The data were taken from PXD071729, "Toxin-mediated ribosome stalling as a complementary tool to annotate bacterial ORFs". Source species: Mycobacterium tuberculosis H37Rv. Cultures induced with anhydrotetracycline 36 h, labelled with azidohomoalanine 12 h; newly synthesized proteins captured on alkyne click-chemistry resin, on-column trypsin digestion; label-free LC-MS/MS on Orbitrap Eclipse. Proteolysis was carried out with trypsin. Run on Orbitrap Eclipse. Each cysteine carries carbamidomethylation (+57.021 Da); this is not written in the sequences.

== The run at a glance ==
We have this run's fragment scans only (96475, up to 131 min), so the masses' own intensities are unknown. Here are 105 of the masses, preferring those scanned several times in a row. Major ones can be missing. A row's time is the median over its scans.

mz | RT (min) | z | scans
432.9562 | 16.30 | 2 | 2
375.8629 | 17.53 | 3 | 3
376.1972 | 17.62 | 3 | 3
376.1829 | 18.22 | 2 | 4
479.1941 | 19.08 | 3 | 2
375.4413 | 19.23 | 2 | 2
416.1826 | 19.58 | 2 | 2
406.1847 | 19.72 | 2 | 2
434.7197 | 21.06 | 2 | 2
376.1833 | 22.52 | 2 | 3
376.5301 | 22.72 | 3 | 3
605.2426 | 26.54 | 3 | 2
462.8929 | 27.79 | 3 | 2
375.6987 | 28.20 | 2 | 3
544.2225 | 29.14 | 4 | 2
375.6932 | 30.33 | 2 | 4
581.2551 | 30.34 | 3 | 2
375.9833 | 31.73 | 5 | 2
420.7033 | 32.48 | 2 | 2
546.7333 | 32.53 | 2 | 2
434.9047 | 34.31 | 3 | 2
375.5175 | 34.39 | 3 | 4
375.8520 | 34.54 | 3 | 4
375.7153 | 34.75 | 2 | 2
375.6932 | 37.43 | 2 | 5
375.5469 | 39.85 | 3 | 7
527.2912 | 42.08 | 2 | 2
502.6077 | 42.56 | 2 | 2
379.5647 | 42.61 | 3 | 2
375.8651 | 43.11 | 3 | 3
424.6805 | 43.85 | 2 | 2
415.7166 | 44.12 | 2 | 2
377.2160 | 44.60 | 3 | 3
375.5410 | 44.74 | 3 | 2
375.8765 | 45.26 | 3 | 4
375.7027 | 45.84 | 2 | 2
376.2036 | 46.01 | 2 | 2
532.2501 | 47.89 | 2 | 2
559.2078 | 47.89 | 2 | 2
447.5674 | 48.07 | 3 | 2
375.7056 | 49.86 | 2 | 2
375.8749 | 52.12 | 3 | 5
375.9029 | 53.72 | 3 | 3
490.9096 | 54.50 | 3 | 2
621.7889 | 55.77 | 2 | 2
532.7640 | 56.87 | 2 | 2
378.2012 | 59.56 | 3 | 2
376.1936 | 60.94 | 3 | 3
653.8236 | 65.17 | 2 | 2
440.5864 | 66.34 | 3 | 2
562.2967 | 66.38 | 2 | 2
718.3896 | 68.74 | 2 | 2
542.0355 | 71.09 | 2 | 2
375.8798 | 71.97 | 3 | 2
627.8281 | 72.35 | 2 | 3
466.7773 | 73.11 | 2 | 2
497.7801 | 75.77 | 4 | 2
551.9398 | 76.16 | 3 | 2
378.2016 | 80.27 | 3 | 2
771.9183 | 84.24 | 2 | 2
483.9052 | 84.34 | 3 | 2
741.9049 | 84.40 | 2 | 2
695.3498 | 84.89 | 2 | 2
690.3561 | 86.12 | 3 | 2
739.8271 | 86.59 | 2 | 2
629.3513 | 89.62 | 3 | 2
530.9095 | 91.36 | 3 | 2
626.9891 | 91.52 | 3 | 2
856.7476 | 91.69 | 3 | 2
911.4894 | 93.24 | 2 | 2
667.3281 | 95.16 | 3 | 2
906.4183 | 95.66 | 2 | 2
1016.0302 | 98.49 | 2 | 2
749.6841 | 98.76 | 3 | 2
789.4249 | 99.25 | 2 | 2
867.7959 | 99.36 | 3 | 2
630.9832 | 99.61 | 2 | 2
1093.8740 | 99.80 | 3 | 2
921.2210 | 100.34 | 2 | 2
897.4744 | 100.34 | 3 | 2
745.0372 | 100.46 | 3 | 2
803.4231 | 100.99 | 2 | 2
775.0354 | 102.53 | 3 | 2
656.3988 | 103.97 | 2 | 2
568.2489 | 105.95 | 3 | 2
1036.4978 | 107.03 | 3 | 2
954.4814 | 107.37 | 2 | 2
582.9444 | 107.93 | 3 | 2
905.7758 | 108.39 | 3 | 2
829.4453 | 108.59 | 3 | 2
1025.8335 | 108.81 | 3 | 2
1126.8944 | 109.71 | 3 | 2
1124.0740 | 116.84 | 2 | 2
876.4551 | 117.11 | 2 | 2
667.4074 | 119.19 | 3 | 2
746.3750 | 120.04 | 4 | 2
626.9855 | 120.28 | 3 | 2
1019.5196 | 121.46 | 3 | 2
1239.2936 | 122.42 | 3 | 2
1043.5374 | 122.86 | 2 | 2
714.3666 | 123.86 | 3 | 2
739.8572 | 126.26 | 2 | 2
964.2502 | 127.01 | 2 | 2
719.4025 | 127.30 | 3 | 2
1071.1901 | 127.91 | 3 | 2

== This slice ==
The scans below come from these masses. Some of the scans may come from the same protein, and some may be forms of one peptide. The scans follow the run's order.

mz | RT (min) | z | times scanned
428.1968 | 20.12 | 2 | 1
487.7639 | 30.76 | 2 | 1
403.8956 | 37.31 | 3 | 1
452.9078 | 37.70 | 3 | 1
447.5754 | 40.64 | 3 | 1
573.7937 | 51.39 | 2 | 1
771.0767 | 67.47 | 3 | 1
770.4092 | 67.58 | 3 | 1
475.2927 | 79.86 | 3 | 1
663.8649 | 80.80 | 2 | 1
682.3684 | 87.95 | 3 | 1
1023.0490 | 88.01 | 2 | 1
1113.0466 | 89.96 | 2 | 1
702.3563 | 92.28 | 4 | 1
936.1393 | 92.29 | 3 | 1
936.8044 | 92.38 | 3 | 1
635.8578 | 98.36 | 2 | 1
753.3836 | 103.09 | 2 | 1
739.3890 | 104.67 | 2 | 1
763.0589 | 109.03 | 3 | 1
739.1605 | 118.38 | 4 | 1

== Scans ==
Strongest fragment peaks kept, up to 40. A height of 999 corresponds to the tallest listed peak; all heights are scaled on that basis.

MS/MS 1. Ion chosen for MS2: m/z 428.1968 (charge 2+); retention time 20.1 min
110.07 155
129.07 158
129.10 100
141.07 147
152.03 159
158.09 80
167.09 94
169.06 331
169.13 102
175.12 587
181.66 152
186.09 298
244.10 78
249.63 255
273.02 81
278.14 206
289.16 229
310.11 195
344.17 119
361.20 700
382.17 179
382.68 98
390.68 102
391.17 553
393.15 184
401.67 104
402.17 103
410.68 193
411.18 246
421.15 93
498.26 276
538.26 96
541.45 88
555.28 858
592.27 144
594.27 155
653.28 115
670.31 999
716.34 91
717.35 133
Interpretation: GQDGHWR (high, 99%)
Matched peaks:
670.31,y5+
555.28,y4+
361.20,y2+
175.12,y1+
391.17,y6-NH3++
169.06,b2-NH3+
186.09,b2+
498.26,y3+
278.14,y4++
310.11,internal-DGH
110.07,H immonium
344.17,y2-NH3+
653.28,y5-NH3+
390.68,y6-H2O++
538.26,y4-NH3+
158.09,a2+

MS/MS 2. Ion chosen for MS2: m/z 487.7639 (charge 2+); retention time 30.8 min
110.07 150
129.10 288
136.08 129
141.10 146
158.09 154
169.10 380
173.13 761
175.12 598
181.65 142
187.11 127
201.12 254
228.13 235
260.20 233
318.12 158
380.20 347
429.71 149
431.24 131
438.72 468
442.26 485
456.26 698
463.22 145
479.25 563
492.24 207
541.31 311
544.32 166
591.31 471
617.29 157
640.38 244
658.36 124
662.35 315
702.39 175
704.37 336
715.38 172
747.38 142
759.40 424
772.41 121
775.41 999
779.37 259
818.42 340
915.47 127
Interpretation: RALAEVCR (high, 99%)
Matched peaks:
175.12,y1+
479.25,p-NH3++
818.42,y7+
541.31,b5+
640.38,b6+
318.12,y2-NH3+
158.09,y1-NH3+
747.38,y6+

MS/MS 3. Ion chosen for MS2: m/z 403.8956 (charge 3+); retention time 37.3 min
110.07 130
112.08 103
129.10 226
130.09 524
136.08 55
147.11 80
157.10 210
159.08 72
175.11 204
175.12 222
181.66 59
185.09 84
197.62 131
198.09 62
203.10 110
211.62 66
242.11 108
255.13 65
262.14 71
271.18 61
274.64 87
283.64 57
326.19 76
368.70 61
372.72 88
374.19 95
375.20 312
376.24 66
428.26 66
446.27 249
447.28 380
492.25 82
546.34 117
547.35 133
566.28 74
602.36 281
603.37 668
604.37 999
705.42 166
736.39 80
Interpretation: RQHSGIGVLDK (high, 99%)
Matched peaks:
130.09,y1-NH3+
129.10,y1-H2O+
110.07,H immonium
203.10,b3-NH3++
274.64,b5-H2O++
736.39,b7+
147.11,y1+
566.28,b5+
262.14,y2+
211.62,b3++
255.13,b4++
368.70,b7++
283.64,b5++

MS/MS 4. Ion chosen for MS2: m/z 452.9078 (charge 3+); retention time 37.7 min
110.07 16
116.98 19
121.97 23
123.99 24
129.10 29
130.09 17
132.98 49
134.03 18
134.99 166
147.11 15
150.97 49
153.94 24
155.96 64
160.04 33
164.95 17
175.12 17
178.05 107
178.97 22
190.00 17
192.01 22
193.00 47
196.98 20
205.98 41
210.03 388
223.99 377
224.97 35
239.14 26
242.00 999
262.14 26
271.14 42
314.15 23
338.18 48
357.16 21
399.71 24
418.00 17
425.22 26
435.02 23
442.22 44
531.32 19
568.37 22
Compared with scan 3, this peptide measures about 147.04 Da heavier. The peaks in common include that scan's y1+ and y2+. Shifted by that mass, divided by the ion's charge: scan 3's b5++ to 357.16 (b6++ here), b7++ to 442.22 (b8++ here).
Interpretation: M[Oxidation]RQHSGIGVLDK (fairly high, 90%)
Matched peaks:
442.22,b8++
129.10,y1-H2O+
262.14,y2+
357.16,b6++
531.32,y5+
130.09,y1-NH3+
110.07,H immonium
147.11,y1+

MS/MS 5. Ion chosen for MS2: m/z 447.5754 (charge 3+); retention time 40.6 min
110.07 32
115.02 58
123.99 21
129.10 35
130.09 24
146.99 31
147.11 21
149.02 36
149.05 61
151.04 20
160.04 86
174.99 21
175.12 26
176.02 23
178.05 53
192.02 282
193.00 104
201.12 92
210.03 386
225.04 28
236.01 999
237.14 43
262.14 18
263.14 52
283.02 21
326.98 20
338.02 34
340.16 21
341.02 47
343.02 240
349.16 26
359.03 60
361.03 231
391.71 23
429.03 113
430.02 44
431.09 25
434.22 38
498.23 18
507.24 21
Compared with scan 4, this peptide measures about 16.00 Da lighter. Recurring here: that scan's y1+ and y2+. Shifted by that mass, divided by the ion's charge: that scan's b6++ to 349.16, b8++ to 434.22.
Interpretation: MRQHSGIGVLDK (fairly high, 90%)
Matched peaks:
434.22,b8++
129.10,y1-H2O+
110.07,H immonium
349.16,b6++
130.09,y1-NH3+
340.16,b6-H2O++
147.11,y1+
262.14,y2+

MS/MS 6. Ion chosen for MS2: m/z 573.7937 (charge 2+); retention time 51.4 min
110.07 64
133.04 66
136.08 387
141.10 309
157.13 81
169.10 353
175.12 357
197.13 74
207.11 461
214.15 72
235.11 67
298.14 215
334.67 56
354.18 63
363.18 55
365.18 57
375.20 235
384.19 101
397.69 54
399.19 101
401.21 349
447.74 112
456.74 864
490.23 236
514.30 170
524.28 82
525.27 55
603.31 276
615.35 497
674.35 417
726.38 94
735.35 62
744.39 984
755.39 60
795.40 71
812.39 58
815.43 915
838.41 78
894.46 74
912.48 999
Interpretation: AYPAETLPER (high, 99%)
Matched peaks:
912.48,y8+
744.39,y6+
815.43,y7+
456.74,y8++
615.35,y5+
207.11,a2+
136.08,Y immonium
175.12,y1+
169.10,internal-PA
401.21,y3+
141.10,internal-PA-CO
298.14,internal-PAE
514.30,y4+
447.74,y8-H2O++
399.19,internal-PAET
384.19,y3-NH3+
726.38,y6-H2O+
894.46,y8-H2O+
235.11,b2+
Probably co-isolated: QAVTAAGSGCAAAIDAER/3 at m/z 573.61, with y3+ 375.20, y4+ 490.23, y5+ 603.31, y6+ 674.35

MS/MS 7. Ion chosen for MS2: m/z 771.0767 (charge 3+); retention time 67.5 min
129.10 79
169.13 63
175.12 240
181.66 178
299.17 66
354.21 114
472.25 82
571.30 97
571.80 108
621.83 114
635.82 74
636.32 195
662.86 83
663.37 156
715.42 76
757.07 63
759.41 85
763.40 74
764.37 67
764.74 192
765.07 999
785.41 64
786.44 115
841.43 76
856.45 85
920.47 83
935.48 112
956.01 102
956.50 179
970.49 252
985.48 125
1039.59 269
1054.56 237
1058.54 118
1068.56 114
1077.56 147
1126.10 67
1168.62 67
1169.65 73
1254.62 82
Interpretation: RGWAQSVAEREPGVASVSAPVR picked at isotope +2 (fairly high, 90%)
Matched peaks:
1039.59,y11+
175.12,y1+
636.32,b11++ isotope
764.74,p-NH3+++
985.48,b9+
786.44,y8+
354.21,y3-NH3+
1068.56,y21-NH3++
571.30,b10++
856.45,b8+
662.86,y13++
715.42,y7+
841.43,b16++
635.82,b11++
1168.62,y12+
785.41,b7+

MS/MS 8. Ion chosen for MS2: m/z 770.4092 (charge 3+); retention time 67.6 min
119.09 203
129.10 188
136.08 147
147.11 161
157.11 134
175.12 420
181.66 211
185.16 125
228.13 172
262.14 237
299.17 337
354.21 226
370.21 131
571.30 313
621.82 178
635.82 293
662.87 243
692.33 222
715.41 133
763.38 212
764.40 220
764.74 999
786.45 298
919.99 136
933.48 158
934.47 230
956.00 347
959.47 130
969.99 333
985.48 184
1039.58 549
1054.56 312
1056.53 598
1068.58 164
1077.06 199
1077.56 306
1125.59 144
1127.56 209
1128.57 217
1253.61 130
Interpretation: RGWAQSVAEREPGVASVSAPVR (fairly high, 90%)
Matched peaks:
764.74,p-NH3+++
1039.58,y11+
175.12,y1+
969.99,b19++
571.30,b10++
1077.56,y21++ isotope
786.45,y8+
635.82,b11++
662.87,y13++
934.47,b18++
354.21,y3-NH3+
764.40,p-H2O+++
1077.06,y21++
985.48,b9+
919.99,y18++
157.11,y1-H2O+
715.41,y7+
1253.61,b11-NH3+
Probably co-isolated: INAIAPGPIDTEATR/2 at m/z 769.91, with b2+ 228.13, b3+ 299.17, y9+ 959.47, y10+ 1056.53, y11+ 1127.56

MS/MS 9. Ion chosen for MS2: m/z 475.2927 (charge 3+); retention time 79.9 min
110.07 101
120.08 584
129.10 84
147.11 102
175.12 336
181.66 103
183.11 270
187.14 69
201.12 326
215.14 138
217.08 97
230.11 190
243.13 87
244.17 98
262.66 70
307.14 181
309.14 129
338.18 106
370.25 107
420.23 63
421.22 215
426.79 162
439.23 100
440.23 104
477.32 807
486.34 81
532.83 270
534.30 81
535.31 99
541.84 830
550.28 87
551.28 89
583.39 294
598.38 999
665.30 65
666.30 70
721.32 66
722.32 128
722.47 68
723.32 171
Interpretation: EVLETIRPIVVR (high, 99%)
Matched peaks:
598.38,y10++
541.84,y9++
477.32,y8++
175.12,y1+
201.12,a2+
583.39,y5+
532.83,y9-H2O++
426.79,y7++
215.14,internal-TI
370.25,y6++
243.13,internal-LE
486.34,y4+
187.14,internal-TI-CO
722.47,y6-NH3+
Probably co-isolated: SLHTLFGDELCK/3 at m/z 473.90, with y1+ 147.11, y2+ 307.14, b3+ 338.18, y3+ 420.23, b4+ 439.23, y6+ 721.32

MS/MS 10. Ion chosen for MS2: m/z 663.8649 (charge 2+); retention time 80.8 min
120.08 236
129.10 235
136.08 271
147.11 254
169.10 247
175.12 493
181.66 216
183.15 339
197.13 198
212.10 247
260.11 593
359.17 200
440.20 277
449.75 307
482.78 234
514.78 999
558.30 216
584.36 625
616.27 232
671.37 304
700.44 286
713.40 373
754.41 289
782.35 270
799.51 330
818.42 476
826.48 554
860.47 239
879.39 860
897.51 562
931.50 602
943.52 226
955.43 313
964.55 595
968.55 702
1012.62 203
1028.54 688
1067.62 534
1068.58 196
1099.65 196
Interpretation: VCVAALEPAAGLR (high, 99%)
Matched peaks:
968.55,y10+
584.36,y6+
260.11,b2+
897.51,y9+
826.48,y8+
1067.62,y11+
175.12,y1+
713.40,y7+
359.17,b3+

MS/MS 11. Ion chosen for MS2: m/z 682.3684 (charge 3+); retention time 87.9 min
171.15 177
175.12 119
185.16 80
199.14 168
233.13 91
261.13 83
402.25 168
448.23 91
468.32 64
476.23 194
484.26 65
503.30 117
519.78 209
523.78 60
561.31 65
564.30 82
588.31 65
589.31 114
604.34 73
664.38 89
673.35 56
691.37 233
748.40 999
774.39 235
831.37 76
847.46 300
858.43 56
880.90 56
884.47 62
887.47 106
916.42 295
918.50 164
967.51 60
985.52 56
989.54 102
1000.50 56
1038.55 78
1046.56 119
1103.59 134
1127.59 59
Interpretation: VVVGLSAEETAAAVGSTTGAVR (high, 99%)
Matched peaks:
748.40,y8+
847.46,y9+
691.37,y7+
171.15,a2+
402.25,y4+
199.14,b2+
918.50,y10+
175.12,y1+
503.30,y5+
989.54,y11+
1038.55,b11-H2O+
604.34,y6+
468.32,b5+
884.47,b9+
967.51,b10-H2O+
1127.59,b12+
985.52,b10+

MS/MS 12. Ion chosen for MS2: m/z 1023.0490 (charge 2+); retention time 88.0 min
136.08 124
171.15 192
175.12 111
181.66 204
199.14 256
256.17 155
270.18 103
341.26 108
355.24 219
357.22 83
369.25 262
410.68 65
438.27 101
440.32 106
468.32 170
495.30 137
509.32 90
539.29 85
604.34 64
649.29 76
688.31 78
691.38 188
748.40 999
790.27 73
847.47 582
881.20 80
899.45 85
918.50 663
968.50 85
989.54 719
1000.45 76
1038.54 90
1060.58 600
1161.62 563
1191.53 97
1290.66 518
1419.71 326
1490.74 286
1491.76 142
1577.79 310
The same neutral mass as scan 11, at another charge and at about the same time. Recurring here: scan 11's b5+, y1+, y6+, y7+, y8+, y9+, y10+ and y11+.
Interpretation: VVVGLSAEETAAAVGSTTGAVR (high, 99%)
Matched peaks:
748.40,y8+
989.54,y11+
918.50,y10+
1060.58,y12+
847.47,y9+
1161.62,y13+
1290.66,y14+
1419.71,y15+
1577.79,y17+
1490.74,y16+
369.25,internal-VVGL
199.14,b2+
355.24,b4+
171.15,a2+
691.38,y7+
468.32,b5+
256.17,internal-VVG
175.12,y1+
440.32,a5+
270.18,internal-VGL
1038.54,b11-H2O+
604.34,y6+

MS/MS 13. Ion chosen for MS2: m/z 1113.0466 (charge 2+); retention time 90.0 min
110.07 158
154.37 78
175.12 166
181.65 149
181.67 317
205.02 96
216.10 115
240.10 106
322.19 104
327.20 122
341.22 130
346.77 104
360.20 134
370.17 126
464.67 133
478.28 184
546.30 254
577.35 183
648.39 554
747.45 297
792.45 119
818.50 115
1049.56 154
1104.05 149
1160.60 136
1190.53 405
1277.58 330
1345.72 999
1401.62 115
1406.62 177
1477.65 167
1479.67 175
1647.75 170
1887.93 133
Interpretation: AVGVLHAVAESPCGLAELCDR picked at isotope +1 (fairly high, 90%)
Matched peaks:
648.39,b7+
1190.53,y10+
1277.58,y11+
747.45,b8+
577.35,b6+
1406.62,y12+
1647.75,y15+
1477.65,y13+
175.12,y1+
110.07,H immonium
1104.05,p-NH3++
327.20,b4+
818.50,b9+
322.19,internal-LHA

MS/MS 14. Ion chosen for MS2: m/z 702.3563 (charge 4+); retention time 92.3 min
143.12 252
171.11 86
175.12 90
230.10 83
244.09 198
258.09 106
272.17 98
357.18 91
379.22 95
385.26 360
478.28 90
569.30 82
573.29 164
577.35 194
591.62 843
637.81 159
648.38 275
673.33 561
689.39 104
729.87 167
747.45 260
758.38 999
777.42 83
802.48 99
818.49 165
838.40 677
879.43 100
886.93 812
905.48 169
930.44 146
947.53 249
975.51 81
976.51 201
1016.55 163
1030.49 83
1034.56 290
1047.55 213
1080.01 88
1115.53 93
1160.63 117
Interpretation: AVGVLHAVAESPCGLAELCDRTDLPR (high, 99%)
Matched peaks:
758.38,y13++
591.62,y15+++
886.93,y15++
838.40,y14++
673.33,y11++
385.26,y3+
1034.56,b11+
648.38,b7+
747.45,b8+
143.12,a2+
947.53,b10+
577.35,b6+
729.87,y12++
818.49,b9+
573.29,y9++
1016.55,b11-H2O+
637.81,y10++
930.44,y16++
258.09,internal-PC
879.43,y24+++
272.17,y2+
379.22,y6++
1115.53,y20++
175.12,y1+
1080.01,y19++
171.11,b2+
230.10,internal-PC-CO

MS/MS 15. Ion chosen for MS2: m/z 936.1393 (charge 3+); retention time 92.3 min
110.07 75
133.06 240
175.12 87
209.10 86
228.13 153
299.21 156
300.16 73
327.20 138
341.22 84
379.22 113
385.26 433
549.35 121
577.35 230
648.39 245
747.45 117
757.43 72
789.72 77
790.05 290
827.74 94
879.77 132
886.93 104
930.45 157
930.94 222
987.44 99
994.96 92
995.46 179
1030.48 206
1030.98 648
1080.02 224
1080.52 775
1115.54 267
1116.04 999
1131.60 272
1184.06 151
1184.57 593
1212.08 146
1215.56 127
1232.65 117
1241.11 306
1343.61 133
Same neutral mass as scan 14, in a different charge state and at about the same time. Recurring here: that scan's b8+, y1+, y3+, y6++, y15++, y16++, y19++ and y20++.
Interpretation: AVGVLHAVAESPCGLAELCDRTDLPR (high, 99%)
Matched peaks:
385.26,y3+
1115.54,y20++
648.39,b7+
577.35,b6+
1080.02,y19++
930.94,y16++ isotope
1030.48,y18++
995.46,y17++ isotope
930.45,y16++
299.21,a4+
228.13,b3+
1184.06,y21++
327.20,b4+
549.35,a6+
747.45,b8+
379.22,y6++
886.93,y15++
994.96,y17++
175.12,y1+
110.07,H immonium
757.43,y6+
Probably co-isolated: LGEMVQVESWSHEWR/2 at m/z 936.94, with b3+ 300.16, y7+ 987.44, y9+ 1215.56, y10+ 1343.61

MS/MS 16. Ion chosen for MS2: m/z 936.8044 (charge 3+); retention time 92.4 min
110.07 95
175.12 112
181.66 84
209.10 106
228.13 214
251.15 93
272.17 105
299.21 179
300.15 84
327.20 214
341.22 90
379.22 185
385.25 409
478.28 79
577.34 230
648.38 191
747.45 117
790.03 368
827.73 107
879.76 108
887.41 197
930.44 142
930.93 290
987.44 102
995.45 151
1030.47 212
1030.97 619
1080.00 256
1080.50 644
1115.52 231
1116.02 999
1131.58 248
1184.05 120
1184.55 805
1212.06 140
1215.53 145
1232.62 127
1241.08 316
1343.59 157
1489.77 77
Interpretation: AVGVLHAVAESPCGLAELCDRTDLPR picked at isotope +2 (fairly high, 90%)
Matched peaks:
1116.02,y20++ isotope
1184.55,y21++ isotope
1080.50,y19++ isotope
1030.97,y18++ isotope
385.25,y3+
1080.00,y19++
1131.58,b12+
1115.52,y20++
577.34,b6+
228.13,b3+
327.20,b4+
1030.47,y18++
648.38,b7+
379.22,y6++
299.21,a4+
930.44,y16++
1184.05,y21++
747.45,b8+
175.12,y1+
272.17,y2+
110.07,H immonium
300.15,internal-VAE

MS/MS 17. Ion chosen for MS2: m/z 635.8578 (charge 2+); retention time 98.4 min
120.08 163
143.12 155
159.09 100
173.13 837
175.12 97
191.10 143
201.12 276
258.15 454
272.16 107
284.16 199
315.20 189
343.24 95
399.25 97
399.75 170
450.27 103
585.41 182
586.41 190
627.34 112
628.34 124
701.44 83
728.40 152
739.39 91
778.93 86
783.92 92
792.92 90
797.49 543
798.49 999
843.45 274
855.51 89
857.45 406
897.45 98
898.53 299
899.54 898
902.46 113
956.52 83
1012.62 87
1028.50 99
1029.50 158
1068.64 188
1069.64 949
Interpretation: MNELLEILPAK (low, 60%)
Matched peaks:
201.12,y2-NH3+
315.20,y3+
627.34,p-NH3++
956.52,b8+
Probably co-isolated: SIGITPDALILR/2 at m/z 634.88, with y1+ 175.12, b3+ 258.15, y5+ 585.41, y7+ 797.49, y10+ 1068.64

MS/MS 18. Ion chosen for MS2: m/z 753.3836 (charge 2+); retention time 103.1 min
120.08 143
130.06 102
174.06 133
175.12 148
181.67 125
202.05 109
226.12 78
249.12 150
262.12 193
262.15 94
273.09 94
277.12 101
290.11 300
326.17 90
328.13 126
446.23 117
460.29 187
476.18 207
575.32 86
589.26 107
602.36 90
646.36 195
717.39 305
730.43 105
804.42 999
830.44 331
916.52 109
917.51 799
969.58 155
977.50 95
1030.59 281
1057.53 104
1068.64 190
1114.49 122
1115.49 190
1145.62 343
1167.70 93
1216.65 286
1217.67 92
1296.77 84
Interpretation: W[Dioxidation]AADLLSAADALTR (fairly high, 90%)
Matched peaks:
804.42,y8+
917.51,y9+
1145.62,y11+
717.39,y7+
290.11,b2+
1216.65,y12+
1030.59,y10+
476.18,b4+
646.36,y6+
262.12,a2+
460.29,y4+
175.12,y1+
589.26,b5+
575.32,y5+

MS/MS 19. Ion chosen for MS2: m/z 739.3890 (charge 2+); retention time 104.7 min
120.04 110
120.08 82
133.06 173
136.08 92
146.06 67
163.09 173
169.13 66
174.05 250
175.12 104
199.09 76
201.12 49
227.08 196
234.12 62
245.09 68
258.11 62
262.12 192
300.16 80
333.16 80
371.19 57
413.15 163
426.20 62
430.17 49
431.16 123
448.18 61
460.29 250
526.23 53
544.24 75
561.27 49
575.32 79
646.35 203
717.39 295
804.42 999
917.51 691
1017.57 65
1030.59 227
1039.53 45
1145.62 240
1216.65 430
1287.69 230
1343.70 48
Relative to scan 18, the neutral mass is about 27.99 Da lighter. Recurring here: scan 18's y5+, y6+, y7+, y8+, y9+, y10+, y11+ and y12+. Moved by the same mass: scan 18's b2+ to 262.12, b4+ to 448.18, b5+ to 561.27.
Interpretation: W[Trp->Kynurenin]AADLLSAADALTR (fairly high, 90%)
Matched peaks:
804.42,y8+
917.51,y9+
1216.65,y12+
717.39,y7+
460.29,y4+
1145.62,y11+
1287.69,y13+
1030.59,y10+
646.35,y6+
262.12,b2+
163.09,a1+
175.12,y1+
300.16,internal-ADL
333.16,b3+
575.32,y5+
234.12,a2+
258.11,internal-AAD
448.18,b4+
371.19,internal-AADL
430.17,b4-H2O+
201.12,internal-LS
561.27,b5+

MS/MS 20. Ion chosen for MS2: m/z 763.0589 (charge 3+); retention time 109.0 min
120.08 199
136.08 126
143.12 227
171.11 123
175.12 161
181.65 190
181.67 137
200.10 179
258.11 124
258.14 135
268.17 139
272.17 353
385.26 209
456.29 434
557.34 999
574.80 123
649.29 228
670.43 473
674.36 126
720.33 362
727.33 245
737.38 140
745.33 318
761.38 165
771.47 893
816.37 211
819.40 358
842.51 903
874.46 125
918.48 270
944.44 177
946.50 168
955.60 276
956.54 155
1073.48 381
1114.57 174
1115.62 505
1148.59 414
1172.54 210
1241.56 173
Interpretation: SGLSADDVAQEVCLATITALPR (high, 99%)
Matched peaks:
557.34,y5+
842.51,y8+
771.47,y7+
1115.62,y10+
670.43,y6+
456.29,y4+
1073.48,b11+
272.17,y2+
745.33,b8+
955.60,y9+
727.33,b8-H2O+
143.12,internal-GL-CO
816.37,b9+
1172.54,b12+
385.26,y3+
200.10,internal-AQ
944.44,b10+
175.12,y1+
258.14,b3+
258.11,internal-QE
171.11,internal-GL

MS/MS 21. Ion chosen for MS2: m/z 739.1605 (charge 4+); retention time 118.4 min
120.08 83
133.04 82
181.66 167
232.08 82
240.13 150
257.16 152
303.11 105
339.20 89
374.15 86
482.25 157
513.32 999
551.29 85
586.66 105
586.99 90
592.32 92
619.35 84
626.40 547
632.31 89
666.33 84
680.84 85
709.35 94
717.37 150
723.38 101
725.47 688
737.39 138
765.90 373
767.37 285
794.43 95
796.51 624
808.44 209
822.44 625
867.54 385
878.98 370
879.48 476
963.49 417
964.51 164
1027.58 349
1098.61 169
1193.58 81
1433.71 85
Interpretation: LGPAITELATHVDDPLLVACAAVLPQLR (fairly high, 90%)
Matched peaks:
513.32,y4+
725.47,y6+
822.44,b16++
796.51,y7+
626.40,y5+
879.48,b17++ isotope
867.54,y8+
765.90,b15++
878.98,b17++
1027.58,y9+
1098.61,y10+
257.16,y4++
717.37,b14++
303.11,internal-ACA
339.20,b4+
374.15,internal-ACAA
133.04,C(cam) immonium
232.08,internal-AC

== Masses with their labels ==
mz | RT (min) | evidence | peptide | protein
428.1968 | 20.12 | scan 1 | GQDGHWR | Probable transcriptional regulatory protein (O53238)
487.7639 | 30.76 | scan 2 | RALAEVCR | Probable transcriptional regulatory protein (O53238)
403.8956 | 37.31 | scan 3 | RQHSGIGVLDK | Probable transcriptional regulatory protein (O53238)
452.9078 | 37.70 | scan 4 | M[Oxidation]RQHSGIGVLDK | Probable transcriptional regulatory protein (O53238)
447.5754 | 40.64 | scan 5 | MRQHSGIGVLDK | Probable transcriptional regulatory protein (O53238)
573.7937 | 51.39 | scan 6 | AYPAETLPER | sigD
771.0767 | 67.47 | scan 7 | RGWAQSVAEREPGVASVSAPVR picked at isotope +2 | Probable transcriptional regulatory protein (O53238)
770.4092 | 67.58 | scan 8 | RGWAQSVAEREPGVASVSAPVR | Probable transcriptional regulatory protein (O53238)
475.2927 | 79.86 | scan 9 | EVLETIRPIVVR | sigD
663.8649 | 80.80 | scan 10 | VCVAALEPAAGLR | Probable transcriptional regulatory protein (O53238)
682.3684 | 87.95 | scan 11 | VVVGLSAEETAAAVGSTTGAVR | sigD
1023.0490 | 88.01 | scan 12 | VVVGLSAEETAAAVGSTTGAVR | sigD
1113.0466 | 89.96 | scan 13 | AVGVLHAVAESPCGLAELCDR picked at isotope +1 | Probable transcriptional regulatory protein (O53238)
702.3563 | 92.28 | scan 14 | AVGVLHAVAESPCGLAELCDRTDLPR | Probable transcriptional regulatory protein (O53238)
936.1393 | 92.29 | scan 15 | AVGVLHAVAESPCGLAELCDRTDLPR | Probable transcriptional regulatory protein (O53238)
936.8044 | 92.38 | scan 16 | AVGVLHAVAESPCGLAELCDRTDLPR picked at isotope +2 | Probable transcriptional regulatory protein (O53238)
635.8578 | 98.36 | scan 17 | MNELLEILPAK (uncertain) | sigD, if the peptide is right
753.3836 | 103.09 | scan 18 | W[Dioxidation]AADLLSAADALTR | Probable transcriptional regulatory protein (O53238)
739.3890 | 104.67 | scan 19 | W[Trp->Kynurenin]AADLLSAADALTR | Probable transcriptional regulatory protein (O53238)
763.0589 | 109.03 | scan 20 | SGLSADDVAQEVCLATITALPR | sigD
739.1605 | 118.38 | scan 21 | LGPAITELATHVDDPLLVACAAVLPQLR | Probable transcriptional regulatory protein (O53238)

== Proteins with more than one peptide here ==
- Scans 1, 2, 3, 4, 5, 7, 8, 10, 13, 14, 15, 16, 18, 19 and 21: 10 peptides of Probable transcriptional regulatory protein (Rv2989, O53238). These scans cover residues 1-38, 57-91, 109-121, 162-191 and 218-231 of its 233 residues.
- Scans 6, 9, 11, 12 and 20: 4 peptides of ECF RNA polymerase sigma factor SigD (sigD, P9WGG9). These scans cover residues 46-57, 69-90, 122-131 and 170-191 of its 212 residues. Scan 17 may belong here too.